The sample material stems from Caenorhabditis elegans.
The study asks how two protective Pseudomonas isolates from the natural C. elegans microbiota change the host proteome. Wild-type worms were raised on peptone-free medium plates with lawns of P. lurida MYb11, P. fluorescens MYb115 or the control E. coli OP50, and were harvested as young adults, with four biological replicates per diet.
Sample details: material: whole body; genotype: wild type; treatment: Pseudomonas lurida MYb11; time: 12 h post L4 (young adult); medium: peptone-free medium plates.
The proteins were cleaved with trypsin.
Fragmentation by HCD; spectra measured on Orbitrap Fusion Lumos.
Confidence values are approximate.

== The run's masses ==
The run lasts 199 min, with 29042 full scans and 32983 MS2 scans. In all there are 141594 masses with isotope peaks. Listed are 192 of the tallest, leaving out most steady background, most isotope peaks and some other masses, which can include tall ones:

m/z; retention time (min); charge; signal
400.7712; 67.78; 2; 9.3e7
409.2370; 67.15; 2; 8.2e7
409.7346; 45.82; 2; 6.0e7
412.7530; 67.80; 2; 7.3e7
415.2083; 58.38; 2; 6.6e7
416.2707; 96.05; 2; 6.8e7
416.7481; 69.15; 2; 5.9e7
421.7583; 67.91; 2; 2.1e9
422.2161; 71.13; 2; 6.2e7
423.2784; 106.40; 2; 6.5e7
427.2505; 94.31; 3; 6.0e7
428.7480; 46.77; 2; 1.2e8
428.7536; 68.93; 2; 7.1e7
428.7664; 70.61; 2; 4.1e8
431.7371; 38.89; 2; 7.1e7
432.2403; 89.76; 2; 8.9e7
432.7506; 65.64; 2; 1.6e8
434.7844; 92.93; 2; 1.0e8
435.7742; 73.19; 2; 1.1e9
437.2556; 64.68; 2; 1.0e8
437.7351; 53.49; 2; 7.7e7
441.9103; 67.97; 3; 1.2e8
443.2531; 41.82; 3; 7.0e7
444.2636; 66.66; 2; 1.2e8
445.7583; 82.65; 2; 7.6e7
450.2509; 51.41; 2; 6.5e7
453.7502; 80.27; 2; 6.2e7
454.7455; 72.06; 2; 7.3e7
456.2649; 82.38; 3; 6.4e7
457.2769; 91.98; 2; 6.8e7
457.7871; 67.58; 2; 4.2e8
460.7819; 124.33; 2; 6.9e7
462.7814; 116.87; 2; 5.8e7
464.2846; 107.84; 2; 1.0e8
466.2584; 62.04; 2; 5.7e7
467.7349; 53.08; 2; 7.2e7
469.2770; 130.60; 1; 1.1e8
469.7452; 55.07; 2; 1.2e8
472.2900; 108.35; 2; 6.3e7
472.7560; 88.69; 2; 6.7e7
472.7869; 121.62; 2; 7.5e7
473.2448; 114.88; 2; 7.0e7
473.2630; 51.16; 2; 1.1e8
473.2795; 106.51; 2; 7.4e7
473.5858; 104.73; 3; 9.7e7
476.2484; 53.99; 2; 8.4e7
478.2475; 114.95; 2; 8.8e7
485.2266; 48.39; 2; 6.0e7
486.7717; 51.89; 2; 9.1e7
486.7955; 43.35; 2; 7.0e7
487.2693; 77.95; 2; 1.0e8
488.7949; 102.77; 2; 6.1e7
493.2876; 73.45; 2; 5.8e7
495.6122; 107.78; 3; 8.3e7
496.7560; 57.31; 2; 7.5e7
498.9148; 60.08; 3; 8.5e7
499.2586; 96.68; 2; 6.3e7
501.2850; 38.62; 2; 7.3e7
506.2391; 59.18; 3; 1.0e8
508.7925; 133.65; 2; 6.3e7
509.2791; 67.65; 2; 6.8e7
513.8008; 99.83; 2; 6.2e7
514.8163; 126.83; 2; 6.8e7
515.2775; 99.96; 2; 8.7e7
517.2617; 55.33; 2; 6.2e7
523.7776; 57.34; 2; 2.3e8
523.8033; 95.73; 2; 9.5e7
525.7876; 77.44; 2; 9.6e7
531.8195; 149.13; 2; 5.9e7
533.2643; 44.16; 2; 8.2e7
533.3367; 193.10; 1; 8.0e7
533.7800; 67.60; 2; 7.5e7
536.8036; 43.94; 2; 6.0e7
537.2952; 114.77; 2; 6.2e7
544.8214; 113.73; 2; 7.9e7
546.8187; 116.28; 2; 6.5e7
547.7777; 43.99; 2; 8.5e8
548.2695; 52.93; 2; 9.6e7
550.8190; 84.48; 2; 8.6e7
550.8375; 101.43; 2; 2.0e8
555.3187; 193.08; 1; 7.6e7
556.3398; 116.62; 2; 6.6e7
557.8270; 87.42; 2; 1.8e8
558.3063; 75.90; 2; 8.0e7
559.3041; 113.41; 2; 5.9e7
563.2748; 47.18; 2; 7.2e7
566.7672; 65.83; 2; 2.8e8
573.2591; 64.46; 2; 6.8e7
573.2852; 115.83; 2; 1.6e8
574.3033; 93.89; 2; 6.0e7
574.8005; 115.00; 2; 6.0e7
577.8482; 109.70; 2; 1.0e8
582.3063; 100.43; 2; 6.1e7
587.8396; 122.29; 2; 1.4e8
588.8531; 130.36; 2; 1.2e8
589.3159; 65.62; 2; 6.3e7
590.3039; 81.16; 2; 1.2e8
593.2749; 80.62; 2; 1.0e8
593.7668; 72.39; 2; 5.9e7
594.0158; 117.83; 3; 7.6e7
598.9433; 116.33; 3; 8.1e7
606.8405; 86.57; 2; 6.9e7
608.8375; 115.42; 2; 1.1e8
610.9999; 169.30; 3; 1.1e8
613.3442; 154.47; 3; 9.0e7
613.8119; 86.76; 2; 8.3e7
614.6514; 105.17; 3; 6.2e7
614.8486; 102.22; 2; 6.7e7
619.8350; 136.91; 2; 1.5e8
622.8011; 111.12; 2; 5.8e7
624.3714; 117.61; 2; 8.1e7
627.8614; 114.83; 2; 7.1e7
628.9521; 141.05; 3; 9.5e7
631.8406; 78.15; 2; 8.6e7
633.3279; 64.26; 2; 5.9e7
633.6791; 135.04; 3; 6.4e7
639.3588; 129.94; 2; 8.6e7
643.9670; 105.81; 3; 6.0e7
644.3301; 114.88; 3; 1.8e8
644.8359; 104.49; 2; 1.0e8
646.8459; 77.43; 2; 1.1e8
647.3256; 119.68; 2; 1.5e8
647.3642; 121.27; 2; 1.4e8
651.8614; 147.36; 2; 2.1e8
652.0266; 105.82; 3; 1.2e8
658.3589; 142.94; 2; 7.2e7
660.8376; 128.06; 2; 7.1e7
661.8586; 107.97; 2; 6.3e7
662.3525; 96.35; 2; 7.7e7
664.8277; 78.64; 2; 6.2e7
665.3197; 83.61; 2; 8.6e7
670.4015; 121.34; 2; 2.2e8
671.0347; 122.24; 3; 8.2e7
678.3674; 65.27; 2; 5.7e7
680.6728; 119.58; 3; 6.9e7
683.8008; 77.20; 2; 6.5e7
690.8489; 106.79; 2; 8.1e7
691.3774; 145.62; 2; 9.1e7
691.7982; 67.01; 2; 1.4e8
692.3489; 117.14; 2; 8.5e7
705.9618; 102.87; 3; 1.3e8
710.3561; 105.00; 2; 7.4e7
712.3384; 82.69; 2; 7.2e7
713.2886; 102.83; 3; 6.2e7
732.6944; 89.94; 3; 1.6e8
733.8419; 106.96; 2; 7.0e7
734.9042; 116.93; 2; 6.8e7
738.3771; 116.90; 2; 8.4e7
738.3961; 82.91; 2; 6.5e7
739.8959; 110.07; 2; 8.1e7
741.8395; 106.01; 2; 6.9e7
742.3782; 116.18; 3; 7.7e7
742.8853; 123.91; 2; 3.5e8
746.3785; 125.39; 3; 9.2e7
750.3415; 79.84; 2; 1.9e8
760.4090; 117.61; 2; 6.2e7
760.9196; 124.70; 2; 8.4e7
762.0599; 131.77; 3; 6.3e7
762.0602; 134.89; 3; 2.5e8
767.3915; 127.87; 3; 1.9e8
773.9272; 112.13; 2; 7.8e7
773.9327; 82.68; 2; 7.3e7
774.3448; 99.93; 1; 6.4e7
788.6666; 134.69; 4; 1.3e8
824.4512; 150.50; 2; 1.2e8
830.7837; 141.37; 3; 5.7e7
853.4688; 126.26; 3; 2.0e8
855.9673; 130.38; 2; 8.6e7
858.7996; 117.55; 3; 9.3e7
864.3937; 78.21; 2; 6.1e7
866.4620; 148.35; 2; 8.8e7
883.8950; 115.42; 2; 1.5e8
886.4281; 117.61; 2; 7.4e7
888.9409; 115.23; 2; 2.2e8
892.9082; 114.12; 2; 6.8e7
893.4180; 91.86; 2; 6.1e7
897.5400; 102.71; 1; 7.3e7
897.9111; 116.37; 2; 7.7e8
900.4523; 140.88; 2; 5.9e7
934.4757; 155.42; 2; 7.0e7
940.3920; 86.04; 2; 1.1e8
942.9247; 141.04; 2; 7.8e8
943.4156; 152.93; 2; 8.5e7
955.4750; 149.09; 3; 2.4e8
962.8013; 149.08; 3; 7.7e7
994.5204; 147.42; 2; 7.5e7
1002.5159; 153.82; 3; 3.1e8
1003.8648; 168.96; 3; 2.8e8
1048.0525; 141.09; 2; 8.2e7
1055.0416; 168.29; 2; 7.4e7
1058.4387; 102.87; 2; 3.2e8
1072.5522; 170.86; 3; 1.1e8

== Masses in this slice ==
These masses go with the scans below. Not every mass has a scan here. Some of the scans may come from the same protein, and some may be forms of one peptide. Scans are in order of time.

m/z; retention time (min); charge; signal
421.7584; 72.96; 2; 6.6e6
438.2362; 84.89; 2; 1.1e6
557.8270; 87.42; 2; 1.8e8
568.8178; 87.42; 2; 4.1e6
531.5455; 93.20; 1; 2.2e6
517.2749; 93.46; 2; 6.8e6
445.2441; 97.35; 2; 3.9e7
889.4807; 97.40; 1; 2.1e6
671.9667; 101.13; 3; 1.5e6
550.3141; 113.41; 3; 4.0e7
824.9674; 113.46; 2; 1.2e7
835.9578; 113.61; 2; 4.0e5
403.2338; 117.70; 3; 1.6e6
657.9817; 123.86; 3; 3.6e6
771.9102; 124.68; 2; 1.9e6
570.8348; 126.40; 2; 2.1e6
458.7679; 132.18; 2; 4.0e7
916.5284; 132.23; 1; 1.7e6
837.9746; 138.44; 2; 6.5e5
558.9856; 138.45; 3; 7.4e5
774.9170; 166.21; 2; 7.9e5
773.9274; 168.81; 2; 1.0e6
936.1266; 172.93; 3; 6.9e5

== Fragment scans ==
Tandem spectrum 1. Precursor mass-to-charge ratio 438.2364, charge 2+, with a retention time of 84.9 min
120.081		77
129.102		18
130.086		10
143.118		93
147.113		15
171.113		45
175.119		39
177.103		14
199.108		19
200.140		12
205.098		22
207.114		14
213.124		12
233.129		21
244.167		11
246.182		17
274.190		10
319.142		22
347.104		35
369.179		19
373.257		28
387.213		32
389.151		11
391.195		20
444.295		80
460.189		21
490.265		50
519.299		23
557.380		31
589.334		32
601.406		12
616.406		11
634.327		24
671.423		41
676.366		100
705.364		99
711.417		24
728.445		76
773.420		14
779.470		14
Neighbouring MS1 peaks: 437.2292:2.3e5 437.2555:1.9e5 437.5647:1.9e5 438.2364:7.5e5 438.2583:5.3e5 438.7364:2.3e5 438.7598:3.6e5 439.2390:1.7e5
Possible peptides: {"GLADC[+57.0215]LVK": 0.99}
Source protein: a variant or close relative of ADP/ATP translocase (ant-1.1, O45865)
Labelled peaks: 129.102 y1-H2O+, 130.086 y1-NH3+, 143.118 a2+, 147.113 y1+, 171.113 b2+, 246.182 y2+, 347.104 int ADC[+57.0215], 389.151 int DC[+57.0215]L, 460.189 int LADC[+57.0215], 519.299 y4+, 634.327 y5+, 705.364 y6+
Likely also present: FGNLAVVR/2 at m/z 438.26, with 175.119 y1+, 205.098 b2+, 274.190 y2+, 319.142 b3+, 373.257 y3+, 444.295 y4+, 557.380 y5+, 671.423 y6+, 728.445 y7+

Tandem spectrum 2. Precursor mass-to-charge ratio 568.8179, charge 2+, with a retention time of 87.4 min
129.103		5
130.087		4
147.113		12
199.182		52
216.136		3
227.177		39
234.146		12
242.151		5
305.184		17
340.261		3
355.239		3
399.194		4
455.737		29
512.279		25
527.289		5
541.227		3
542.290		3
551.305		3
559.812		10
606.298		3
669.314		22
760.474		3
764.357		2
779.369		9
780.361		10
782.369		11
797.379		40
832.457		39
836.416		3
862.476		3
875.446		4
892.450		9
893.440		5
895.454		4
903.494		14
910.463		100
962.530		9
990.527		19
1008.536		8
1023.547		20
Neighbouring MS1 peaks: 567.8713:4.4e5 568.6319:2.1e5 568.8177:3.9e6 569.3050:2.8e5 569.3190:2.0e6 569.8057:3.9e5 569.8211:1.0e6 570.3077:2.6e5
Possible peptides: {"LLLQVQDASK plus a sodium ion in place of a proton (+21.982 Da), site not determined": 0.90}
Source protein: ADP/ATP translocase (ant-1.1, O45865)
Labelled peaks: 129.103 y1-H2O+, 130.087 y1-NH3+, 147.113 y1+, 199.182 a2+, 216.136 y2-H2O+, 227.177 b2+, 234.146 y2+, 242.151 int LQ, 305.184 y3+, 340.261 b3+, 399.194 y7++, 455.737 y8++, 512.279 y9++, 559.812 prec-H2O++, 669.314 y6+, 779.369 y7-H2O+, 780.361 y7-NH3+, 797.379 y7+, 832.457 b7+, 892.450 y8-H2O+, 893.440 y8-NH3+, 903.494 b8+, 910.463 y8+, 962.530 a9+, 990.527 b9+, 1023.547 y9+

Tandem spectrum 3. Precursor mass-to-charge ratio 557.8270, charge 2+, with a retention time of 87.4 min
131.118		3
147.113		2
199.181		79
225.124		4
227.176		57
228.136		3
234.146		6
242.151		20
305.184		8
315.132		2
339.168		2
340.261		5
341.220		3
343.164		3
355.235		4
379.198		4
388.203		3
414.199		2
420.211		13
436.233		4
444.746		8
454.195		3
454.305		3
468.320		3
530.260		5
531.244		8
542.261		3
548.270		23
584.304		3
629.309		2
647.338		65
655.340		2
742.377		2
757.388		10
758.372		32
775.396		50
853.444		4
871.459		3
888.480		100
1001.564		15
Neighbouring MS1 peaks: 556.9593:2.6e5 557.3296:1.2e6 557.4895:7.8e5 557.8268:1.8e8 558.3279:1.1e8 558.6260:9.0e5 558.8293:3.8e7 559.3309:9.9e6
Compared with scan 2, the neutral mass is about 21.98 Da lighter. Recurring here: scan 2's b2+, b3+, y1+, y2+ and y3+. Shifted by that mass, divided by the ion's charge: scan 2's y6+ to 647.338, y7+ to 775.396, y7++ to 388.203, y8+ to 888.480, y8++ to 444.746.
Possible peptides: {"LLLQVQDASK": 0.99}
Source protein: ADP/ATP translocase (ant-1.1, O45865)
Labelled peaks: 147.113 y1+, 199.181 a2+, 227.176 b2+, 228.136 int QV, 234.146 y2+, 242.151 int LQ, 305.184 y3+, 315.132 int QDA, 340.261 b3+, 341.220 int LQV, 343.164 int VQD, 355.235 int LLQ, 379.198 y7-H2O++, 388.203 y7++, 414.199 int VQDA, 420.211 y4+, 436.233 y8-NH3++, 444.746 y8++, 454.305 int LLQV, 468.320 b4+, 530.260 y5-H2O+, 531.244 y5-NH3+, 548.270 y5+, 647.338 y6+, 757.388 y7-H2O+, 758.372 y7-NH3+, 775.396 y7+, 871.459 y8-NH3+, 888.480 y8+, 1001.564 y9+

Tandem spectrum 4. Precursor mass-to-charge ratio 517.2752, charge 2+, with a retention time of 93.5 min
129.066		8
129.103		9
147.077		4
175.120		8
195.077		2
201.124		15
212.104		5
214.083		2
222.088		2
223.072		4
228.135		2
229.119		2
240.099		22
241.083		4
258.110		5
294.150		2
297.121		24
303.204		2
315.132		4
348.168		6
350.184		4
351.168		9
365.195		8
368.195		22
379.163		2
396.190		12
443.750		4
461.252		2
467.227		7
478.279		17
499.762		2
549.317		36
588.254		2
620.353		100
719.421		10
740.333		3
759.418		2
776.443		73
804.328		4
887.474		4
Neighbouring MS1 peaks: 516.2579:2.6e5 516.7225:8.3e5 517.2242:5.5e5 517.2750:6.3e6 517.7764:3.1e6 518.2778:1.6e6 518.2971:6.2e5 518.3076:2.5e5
Possible peptides: {"EQGVAALW[+3.9949]R": 0.90}
Source protein: ADP/ATP translocase (ant-1.1, O45865)
Labelled peaks: 175.120 y1+, 228.135 int GVA, 240.099 b2-H2O+, 241.083 b2-NH3+, 258.110 b2+, 297.121 b3-H2O+, 315.132 b3+, 348.168 y2-NH3+, 365.195 y2+, 396.190 b4-H2O+, 461.252 y3-NH3+, 467.227 b5-H2O+, 478.279 y3+, 549.317 y4+, 620.353 y5+, 719.421 y6+, 759.418 y7-NH3+, 776.443 y7+, 887.474 y8-NH3+

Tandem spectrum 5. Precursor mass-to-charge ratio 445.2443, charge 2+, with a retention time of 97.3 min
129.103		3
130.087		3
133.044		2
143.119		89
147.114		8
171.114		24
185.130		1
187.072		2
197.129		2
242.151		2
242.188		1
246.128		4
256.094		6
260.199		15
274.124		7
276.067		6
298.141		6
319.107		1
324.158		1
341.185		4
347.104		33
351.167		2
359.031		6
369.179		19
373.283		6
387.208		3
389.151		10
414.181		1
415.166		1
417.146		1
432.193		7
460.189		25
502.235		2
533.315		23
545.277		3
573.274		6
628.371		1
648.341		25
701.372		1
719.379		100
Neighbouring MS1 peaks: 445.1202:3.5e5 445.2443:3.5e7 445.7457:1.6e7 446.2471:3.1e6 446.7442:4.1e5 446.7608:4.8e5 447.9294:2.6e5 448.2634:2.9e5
Possible peptides: {"GLADC[+57.0215]LIK": 0.99}
Source protein: ADP/ATP translocase (ant-1.1, O45865)
Labelled peaks: 129.103 y1-H2O+, 130.087 y1-NH3+, 133.044 imm. C(cam), 143.119 a2+, 147.114 y1+, 171.114 b2+, 185.130 int LA, 187.072 int AD, 242.151 b3+, 242.188 y2-H2O+, 246.128 int C[+57.0215]L-CO, 260.199 y2+, 274.124 int C[+57.0215]L, 276.067 int DC[+57.0215], 347.104 int ADC[+57.0215], 373.283 y3+, 387.208 int C[+57.0215]LI, 389.151 int DC[+57.0215]L, 460.189 int LADC[+57.0215], 502.235 int DC[+57.0215]LI, 533.315 y4+, 648.341 y5+, 701.372 y6-H2O+, 719.379 y6+

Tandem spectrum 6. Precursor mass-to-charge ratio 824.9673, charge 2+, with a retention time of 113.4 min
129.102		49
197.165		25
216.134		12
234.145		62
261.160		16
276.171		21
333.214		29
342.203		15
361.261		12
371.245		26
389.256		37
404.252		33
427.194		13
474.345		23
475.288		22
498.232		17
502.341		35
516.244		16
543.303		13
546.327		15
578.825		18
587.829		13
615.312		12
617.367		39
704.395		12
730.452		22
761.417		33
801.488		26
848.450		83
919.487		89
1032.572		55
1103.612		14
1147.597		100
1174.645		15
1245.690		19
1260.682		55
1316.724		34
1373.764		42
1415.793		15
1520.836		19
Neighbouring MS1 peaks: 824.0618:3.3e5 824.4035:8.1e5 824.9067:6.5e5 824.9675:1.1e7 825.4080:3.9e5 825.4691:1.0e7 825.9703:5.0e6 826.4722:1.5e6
Possible peptides: {"KFLIDLASGGTAAAVSK": 0.99}
Source protein: ADP/ATP translocase (ant-1.1, O45865)
Labelled peaks: 129.102 y1-H2O+, 216.134 y2-H2O+, 234.145 y2+, 261.160 int FL, 276.171 b2+, 333.214 y3+, 342.203 int LID, 361.261 a3+, 371.245 b3-H2O+, 389.256 b3+, 404.252 y4+, 474.345 a4+, 475.288 y5+, 502.341 b4+, 543.303 b11-H2O++, 546.327 y6+, 578.825 b12-H2O++, 587.829 b12++, 617.367 b5+, 704.395 y8+, 730.452 b6+, 761.417 y9+, 801.488 b7+, 848.450 y10+, 919.487 y11+, 1032.572 y12+, 1103.612 b11+, 1147.597 y13+, 1174.645 b12+, 1245.690 b13+, 1260.682 y14+, 1316.724 b14+, 1373.764 y15+, 1415.793 b15+, 1520.836 y16+

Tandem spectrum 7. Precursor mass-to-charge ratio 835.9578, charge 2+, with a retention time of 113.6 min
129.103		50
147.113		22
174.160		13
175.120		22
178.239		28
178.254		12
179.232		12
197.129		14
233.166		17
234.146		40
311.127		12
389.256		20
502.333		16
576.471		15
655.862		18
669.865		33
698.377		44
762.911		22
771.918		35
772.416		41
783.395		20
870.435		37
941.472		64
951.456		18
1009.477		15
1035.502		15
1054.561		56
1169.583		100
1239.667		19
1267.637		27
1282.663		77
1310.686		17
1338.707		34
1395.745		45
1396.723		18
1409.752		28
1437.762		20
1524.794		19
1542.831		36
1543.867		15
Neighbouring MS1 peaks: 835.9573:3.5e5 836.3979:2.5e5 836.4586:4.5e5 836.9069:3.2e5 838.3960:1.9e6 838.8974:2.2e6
Possible peptides: none found

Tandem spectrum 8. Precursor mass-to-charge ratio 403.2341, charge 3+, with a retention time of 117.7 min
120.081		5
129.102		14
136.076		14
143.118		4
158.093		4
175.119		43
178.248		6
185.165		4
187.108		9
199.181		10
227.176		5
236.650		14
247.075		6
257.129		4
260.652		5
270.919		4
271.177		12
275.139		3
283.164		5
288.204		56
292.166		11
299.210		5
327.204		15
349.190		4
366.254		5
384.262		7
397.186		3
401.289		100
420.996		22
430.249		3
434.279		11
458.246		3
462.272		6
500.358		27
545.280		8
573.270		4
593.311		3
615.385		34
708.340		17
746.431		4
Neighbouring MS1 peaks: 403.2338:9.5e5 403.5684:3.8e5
Possible peptides: {"YKGIMDVLIR": 0.98}
Source protein: ADP/ATP translocase (ant-1.1, O45865)
Labelled peaks: 136.076 imm. Y, 158.093 y1-NH3+, 175.119 y1+, 199.181 int LI-CO, 227.176 int LI, 247.075 int MD, 271.177 y2-NH3+, 275.139 b2-NH3+, 288.204 y2+, 292.166 b2+, 299.210 int KGI, 349.190 b3+, 384.262 y3-NH3+, 401.289 y3+, 430.249 int KGIM, 434.279 a4+, 462.272 b4+, 500.358 y4+, 593.311 b5+, 615.385 y5+, 708.340 b6+, 746.431 y6+

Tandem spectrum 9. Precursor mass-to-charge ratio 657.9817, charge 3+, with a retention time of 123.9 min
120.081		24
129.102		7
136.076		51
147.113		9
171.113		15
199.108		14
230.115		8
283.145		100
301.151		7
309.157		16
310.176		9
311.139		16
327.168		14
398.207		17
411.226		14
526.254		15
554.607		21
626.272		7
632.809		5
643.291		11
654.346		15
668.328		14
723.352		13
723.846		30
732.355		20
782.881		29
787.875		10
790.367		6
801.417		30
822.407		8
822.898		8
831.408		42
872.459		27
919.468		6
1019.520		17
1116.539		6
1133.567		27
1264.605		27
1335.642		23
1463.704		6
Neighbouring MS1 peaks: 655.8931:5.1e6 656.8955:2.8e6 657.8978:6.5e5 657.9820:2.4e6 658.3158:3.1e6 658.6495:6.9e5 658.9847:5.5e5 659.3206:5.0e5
Possible peptides: {"YFPTQAMNFAFKDTYK": 0.99}
Source protein: ADP/ATP translocase (ant-1.1, O45865)
Labelled peaks: 120.081 imm. F, 129.102 y1-H2O+, 136.076 imm. Y, 147.113 y1+, 171.113 int PT-CO, 199.108 int PT, 230.115 int TQ, 283.145 a2+, 301.151 int TQA, 309.157 int PTQ-H2O, 310.176 y2+, 311.139 b2+, 327.168 int PTQ, 398.207 int PTQA, 411.226 y3+, 526.254 y4+, 554.607 y14+++, 632.809 y10++, 643.291 int PTQAMN, 654.346 y5+, 668.328 y11++, 723.352 y12-H2O++, 723.846 b12++, 732.355 y12++, 782.881 y13++, 801.417 y6+, 822.407 y14-H2O++, 822.898 y14-NH3++, 831.408 y14++, 872.459 y7+, 1019.520 y8+, 1116.539 y9-NH3+, 1133.567 y9+, 1264.605 y10+, 1335.642 y11+, 1463.704 y12+

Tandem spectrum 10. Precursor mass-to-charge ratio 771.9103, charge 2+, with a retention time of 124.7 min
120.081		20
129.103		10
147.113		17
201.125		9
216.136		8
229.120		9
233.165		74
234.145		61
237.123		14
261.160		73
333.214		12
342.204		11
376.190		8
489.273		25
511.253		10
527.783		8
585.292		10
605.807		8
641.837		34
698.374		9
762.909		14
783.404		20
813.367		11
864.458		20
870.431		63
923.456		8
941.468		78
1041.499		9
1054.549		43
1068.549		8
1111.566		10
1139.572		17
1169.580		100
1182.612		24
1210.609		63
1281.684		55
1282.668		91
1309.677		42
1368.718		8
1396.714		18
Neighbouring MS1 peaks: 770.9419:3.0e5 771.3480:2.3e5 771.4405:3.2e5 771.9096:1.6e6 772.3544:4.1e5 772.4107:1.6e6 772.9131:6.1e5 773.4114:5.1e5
Possible peptides: not identified

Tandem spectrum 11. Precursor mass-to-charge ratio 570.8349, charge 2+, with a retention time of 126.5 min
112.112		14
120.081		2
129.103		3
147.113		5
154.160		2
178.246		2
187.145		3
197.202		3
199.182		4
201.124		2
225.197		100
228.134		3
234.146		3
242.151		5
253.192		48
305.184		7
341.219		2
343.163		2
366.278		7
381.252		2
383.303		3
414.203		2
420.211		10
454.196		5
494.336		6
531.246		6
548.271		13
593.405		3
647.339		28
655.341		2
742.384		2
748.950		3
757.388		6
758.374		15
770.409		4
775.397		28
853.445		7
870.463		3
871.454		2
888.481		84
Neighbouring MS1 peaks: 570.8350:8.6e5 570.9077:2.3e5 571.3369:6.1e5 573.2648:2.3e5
Compared with scan 3, the neutral mass is about 26.02 Da heavier. The peaks in common include that scan's y1+, y2+, y3+, y4+, y5+, y6+, y7+ and y8+. Moved by the same mass: scan 3's b2+ to 253.192, b3+ to 366.278, b4+ to 494.336.
Possible peptides: {"[+26.0157]-LLLQVQDASK": 0.75}
Source protein: ADP/ATP translocase (ant-1.1, O45865), if the peptide is right
Labelled peaks: 112.112 a1+, 129.103 y1-H2O+, 147.113 y1+, 225.197 a2+, 228.134 int QV, 234.146 y2+, 242.151 int LQ, 253.192 b2+, 305.184 y3+, 341.219 int LQV, 343.163 int VQD, 366.278 b3+, 414.203 int VQDA, 420.211 y4+, 494.336 b4+, 531.246 y5-NH3+, 548.271 y5+, 593.405 b5+, 647.339 y6+, 757.388 y7-H2O+, 758.374 y7-NH3+, 775.397 y7+, 870.463 y8-H2O+, 871.454 y8-NH3+, 888.481 y8+

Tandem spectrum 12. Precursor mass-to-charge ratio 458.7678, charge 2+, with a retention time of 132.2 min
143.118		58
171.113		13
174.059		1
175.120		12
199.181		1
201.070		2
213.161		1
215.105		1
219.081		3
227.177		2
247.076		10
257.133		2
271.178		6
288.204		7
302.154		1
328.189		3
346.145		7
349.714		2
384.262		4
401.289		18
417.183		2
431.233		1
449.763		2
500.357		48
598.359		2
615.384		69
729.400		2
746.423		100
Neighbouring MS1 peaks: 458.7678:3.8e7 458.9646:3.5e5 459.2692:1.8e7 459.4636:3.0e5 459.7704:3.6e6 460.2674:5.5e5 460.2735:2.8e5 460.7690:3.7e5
Compared with scan 8, the neutral mass is about 291.16 Da lighter. Recurring here: scan 8's y1+, y2+, y3+, y4+, y5+ and y6+. Moved by the same mass: scan 8's b4+ to 171.113 (b2+ here), b5+ to 302.154 (b3+ here), b6+ to 417.183 (b4+ here).
Possible peptides: {"GIMDVLIR": 0.99}
Source protein: ADP/ATP translocase (ant-1.1, O45865)
Labelled peaks: 143.118 a2+, 171.113 b2+, 175.120 y1+, 199.181 int LI-CO, 213.161 int VL, 215.105 int DV, 219.081 int MD-CO, 227.177 int LI, 247.076 int MD, 271.178 y2-NH3+, 288.204 y2+, 302.154 b3+, 328.189 int DVL, 346.145 int MDV, 384.262 y3-NH3+, 401.289 y3+, 417.183 b4+, 449.763 prec-H2O++, 500.357 y4+, 598.359 y5-NH3+, 615.384 y5+, 729.400 y6-NH3+, 746.423 y6+

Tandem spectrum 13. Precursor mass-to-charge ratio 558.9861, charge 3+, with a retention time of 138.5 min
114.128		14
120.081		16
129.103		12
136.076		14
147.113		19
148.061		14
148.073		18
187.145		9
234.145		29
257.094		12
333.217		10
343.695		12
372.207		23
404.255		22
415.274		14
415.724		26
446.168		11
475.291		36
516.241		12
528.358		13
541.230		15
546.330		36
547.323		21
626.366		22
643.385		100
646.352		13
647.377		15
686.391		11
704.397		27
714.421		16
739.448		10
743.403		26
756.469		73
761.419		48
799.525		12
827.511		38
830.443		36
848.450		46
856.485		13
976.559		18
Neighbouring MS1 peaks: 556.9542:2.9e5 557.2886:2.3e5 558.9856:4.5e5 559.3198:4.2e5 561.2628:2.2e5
Compared with scan 6, this peptide measures about 26.02 Da heavier. Shared peaks include that scan's y2+, y3+, y4+, y5+, y6+, y8+, y9+ and y10+. Moved by the same mass: that scan's b3+ to 415.274, b4+ to 528.358, b5+ to 643.385, b6+ to 756.469, b7+ to 827.511.
Possible peptides: {"[+26.0157]-KFLIDLASGGTAAAVSK": 0.85}
Source protein: ADP/ATP translocase (ant-1.1, O45865)
Labelled peaks: 120.081 imm. F, 129.103 y1-H2O+, 147.113 y1+, 234.145 y2+, 333.217 y3+, 343.695 y8-H2O++, 372.207 y9-H2O++, 404.255 y4+, 415.274 b3+, 415.724 y10-H2O++, 475.291 y5+, 528.358 b4+, 546.330 y6+, 626.366 b5-NH3+, 643.385 b5+, 647.377 y7+, 686.391 y8-H2O+, 704.397 y8+, 739.448 b6-NH3+, 743.403 y9-H2O+, 756.469 b6+, 761.419 y9+, 827.511 b7+, 830.443 y10-H2O+, 848.450 y10+

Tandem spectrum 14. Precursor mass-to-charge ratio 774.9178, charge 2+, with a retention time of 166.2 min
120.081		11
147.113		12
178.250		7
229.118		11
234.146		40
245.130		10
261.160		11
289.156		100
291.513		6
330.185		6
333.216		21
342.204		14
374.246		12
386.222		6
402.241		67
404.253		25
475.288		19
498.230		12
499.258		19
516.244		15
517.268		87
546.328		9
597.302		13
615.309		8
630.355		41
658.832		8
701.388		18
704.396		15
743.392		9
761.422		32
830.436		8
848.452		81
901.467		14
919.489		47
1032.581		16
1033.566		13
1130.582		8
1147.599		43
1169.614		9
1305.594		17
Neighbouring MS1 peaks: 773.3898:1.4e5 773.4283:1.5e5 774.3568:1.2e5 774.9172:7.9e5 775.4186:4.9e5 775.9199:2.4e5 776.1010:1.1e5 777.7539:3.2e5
Against scan 6, this peptide measures about 100.10 Da lighter. Recurring here: that scan's y5+, y6+, y8+, y9+, y10+, y11+, y12+ and y13+. Moved by the same mass: scan 6's b3+ to 289.156 (b2+ here), b4+ to 402.241 (b3+ here), b5+ to 517.268 (b4+ here), b6+ to 630.355 (b5+ here), b7+ to 701.388 (b6+ here).
Possible peptides: {"[+27.9949]-FLIDLASGGTAAAVSK": 0.90}
Source protein: ADP/ATP translocase (ant-1.1, O45865)
Labelled peaks: 120.081 imm. F, 147.113 y1+, 229.118 int ID, 234.146 y2+, 261.160 a2+, 289.156 b2+, 333.216 y3+, 342.204 int LID, 374.246 a3+, 402.241 b3+, 404.253 y4+, 475.288 y5+, 499.258 b4-H2O+, 517.268 b4+, 546.328 y6+, 630.355 b5+, 701.388 b6+, 704.396 y8+, 761.422 y9+, 830.436 y10-H2O+, 848.452 y10+, 901.467 y11-H2O+, 919.489 y11+, 1032.581 y12+, 1130.582 y13-NH3+, 1147.599 y13+

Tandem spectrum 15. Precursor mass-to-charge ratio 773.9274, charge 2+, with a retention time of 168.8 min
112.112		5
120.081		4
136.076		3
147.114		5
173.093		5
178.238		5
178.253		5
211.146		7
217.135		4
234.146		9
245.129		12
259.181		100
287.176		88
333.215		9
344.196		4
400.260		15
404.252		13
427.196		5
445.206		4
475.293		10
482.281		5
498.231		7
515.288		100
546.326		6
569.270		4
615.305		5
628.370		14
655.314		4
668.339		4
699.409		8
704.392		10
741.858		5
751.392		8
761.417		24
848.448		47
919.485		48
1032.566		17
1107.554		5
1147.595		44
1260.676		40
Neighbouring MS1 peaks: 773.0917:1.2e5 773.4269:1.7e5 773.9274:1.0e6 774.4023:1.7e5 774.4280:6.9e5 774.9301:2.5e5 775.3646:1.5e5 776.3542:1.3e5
Against scan 13, the neutral mass is about 128.10 Da lighter. Shared peaks include that scan's y2+, y3+, y4+, y5+, y6+, y8+, y9+ and y10+. Shifted by that mass: scan 13's b3+ to 287.176 (b2+ here), b4+ to 400.260 (b3+ here), b5+ to 515.288 (b4+ here), b6+ to 628.370 (b5+ here), b7+ to 699.409 (b6+ here).
Possible peptides: {"[+26.0157]-FLIDLASGGTAAAVSK": 0.85}
Source protein: ADP/ATP translocase (ant-1.1, O45865)
Labelled peaks: 120.081 imm. F, 147.114 y1+, 173.093 int TA, 234.146 y2+, 259.181 a2+, 287.176 b2+, 333.215 y3+, 400.260 b3+, 404.252 y4+, 475.293 y5+, 515.288 b4+, 546.326 y6+, 628.370 b5+, 699.409 b6+, 704.392 y8+, 761.417 y9+, 848.448 y10+, 919.485 y11+, 1032.566 y12+, 1147.595 y13+, 1260.676 y14+

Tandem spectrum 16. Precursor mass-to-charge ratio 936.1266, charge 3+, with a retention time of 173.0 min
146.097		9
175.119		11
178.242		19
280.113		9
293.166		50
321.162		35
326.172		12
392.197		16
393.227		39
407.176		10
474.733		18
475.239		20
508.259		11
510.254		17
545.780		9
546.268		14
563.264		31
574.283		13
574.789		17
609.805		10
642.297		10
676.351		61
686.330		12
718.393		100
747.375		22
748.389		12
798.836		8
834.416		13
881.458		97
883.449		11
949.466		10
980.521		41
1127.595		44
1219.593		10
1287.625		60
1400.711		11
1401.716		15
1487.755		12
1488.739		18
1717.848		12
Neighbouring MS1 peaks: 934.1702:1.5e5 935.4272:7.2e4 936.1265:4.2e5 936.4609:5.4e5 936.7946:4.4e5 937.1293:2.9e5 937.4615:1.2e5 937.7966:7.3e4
Possible peptides: {"[+26.0157]-FFAGNLASGGAAGATSLC[+57.0215]FVYPLDFAR": 0.85}
Source protein: ADP/ATP translocase (ant-1.1, O45865)
Labelled peaks: 146.097 a1+, 175.119 y1+, 293.166 a2+, 321.162 b2+, 326.172 int PLD, 392.197 b3+, 393.227 y3+, 407.176 int C[+57.0215]FV, 508.259 y4+, 563.264 b5+, 676.351 b6+, 718.393 y6+, 747.375 b7+, 834.416 b8+, 881.458 y7+, 949.466 y18-H2O++, 980.521 y8+, 1127.595 y9+, 1287.625 y10+, 1400.711 y11+, 1401.716 y11+ iso1, 1487.755 y12+

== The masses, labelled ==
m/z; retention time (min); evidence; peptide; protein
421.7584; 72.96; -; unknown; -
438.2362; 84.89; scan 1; GLADC[+57.0215]LVK; a variant or close relative of ant-1.1
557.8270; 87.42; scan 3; LLLQVQDASK; ant-1.1
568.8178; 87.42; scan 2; LLLQVQDASK with a sodium ion in place of a proton (+21.982 Da) (unlocalised); ant-1.1
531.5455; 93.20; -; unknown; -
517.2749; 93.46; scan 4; EQGVAALW[+3.9949]R; ant-1.1
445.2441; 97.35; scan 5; GLADC[+57.0215]LIK; ant-1.1
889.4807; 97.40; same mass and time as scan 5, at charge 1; GLADC[+57.0215]LIK; ant-1.1
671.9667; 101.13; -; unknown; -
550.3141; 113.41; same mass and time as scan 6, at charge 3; KFLIDLASGGTAAAVSK; ant-1.1
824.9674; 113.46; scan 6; KFLIDLASGGTAAAVSK; ant-1.1
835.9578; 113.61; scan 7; unknown; -
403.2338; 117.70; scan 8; YKGIMDVLIR; ant-1.1
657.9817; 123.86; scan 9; YFPTQAMNFAFKDTYK; ant-1.1
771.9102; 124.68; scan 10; unknown; -
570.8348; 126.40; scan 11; [+26.0157]-LLLQVQDASK (uncertain); ant-1.1, if the peptide is right
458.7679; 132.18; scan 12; GIMDVLIR; ant-1.1
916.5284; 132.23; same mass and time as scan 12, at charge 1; GIMDVLIR; ant-1.1
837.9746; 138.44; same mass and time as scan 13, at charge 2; [+26.0157]-KFLIDLASGGTAAAVSK; ant-1.1
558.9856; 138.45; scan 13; [+26.0157]-KFLIDLASGGTAAAVSK; ant-1.1
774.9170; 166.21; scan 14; [+27.9949]-FLIDLASGGTAAAVSK; ant-1.1
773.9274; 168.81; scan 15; [+26.0157]-FLIDLASGGTAAAVSK; ant-1.1
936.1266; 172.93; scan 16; [+26.0157]-FFAGNLASGGAAGATSLC[+57.0215]FVYPLDFAR; ant-1.1

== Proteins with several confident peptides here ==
- Scans 1, 2, 3, 4, 5, 6, 8, 9, 12, 13, 14, 15 and 16: 10 peptides of ADP/ATP translocase (ant-1.1, O45865) or of its close relatives. Scan 11 may belong here too.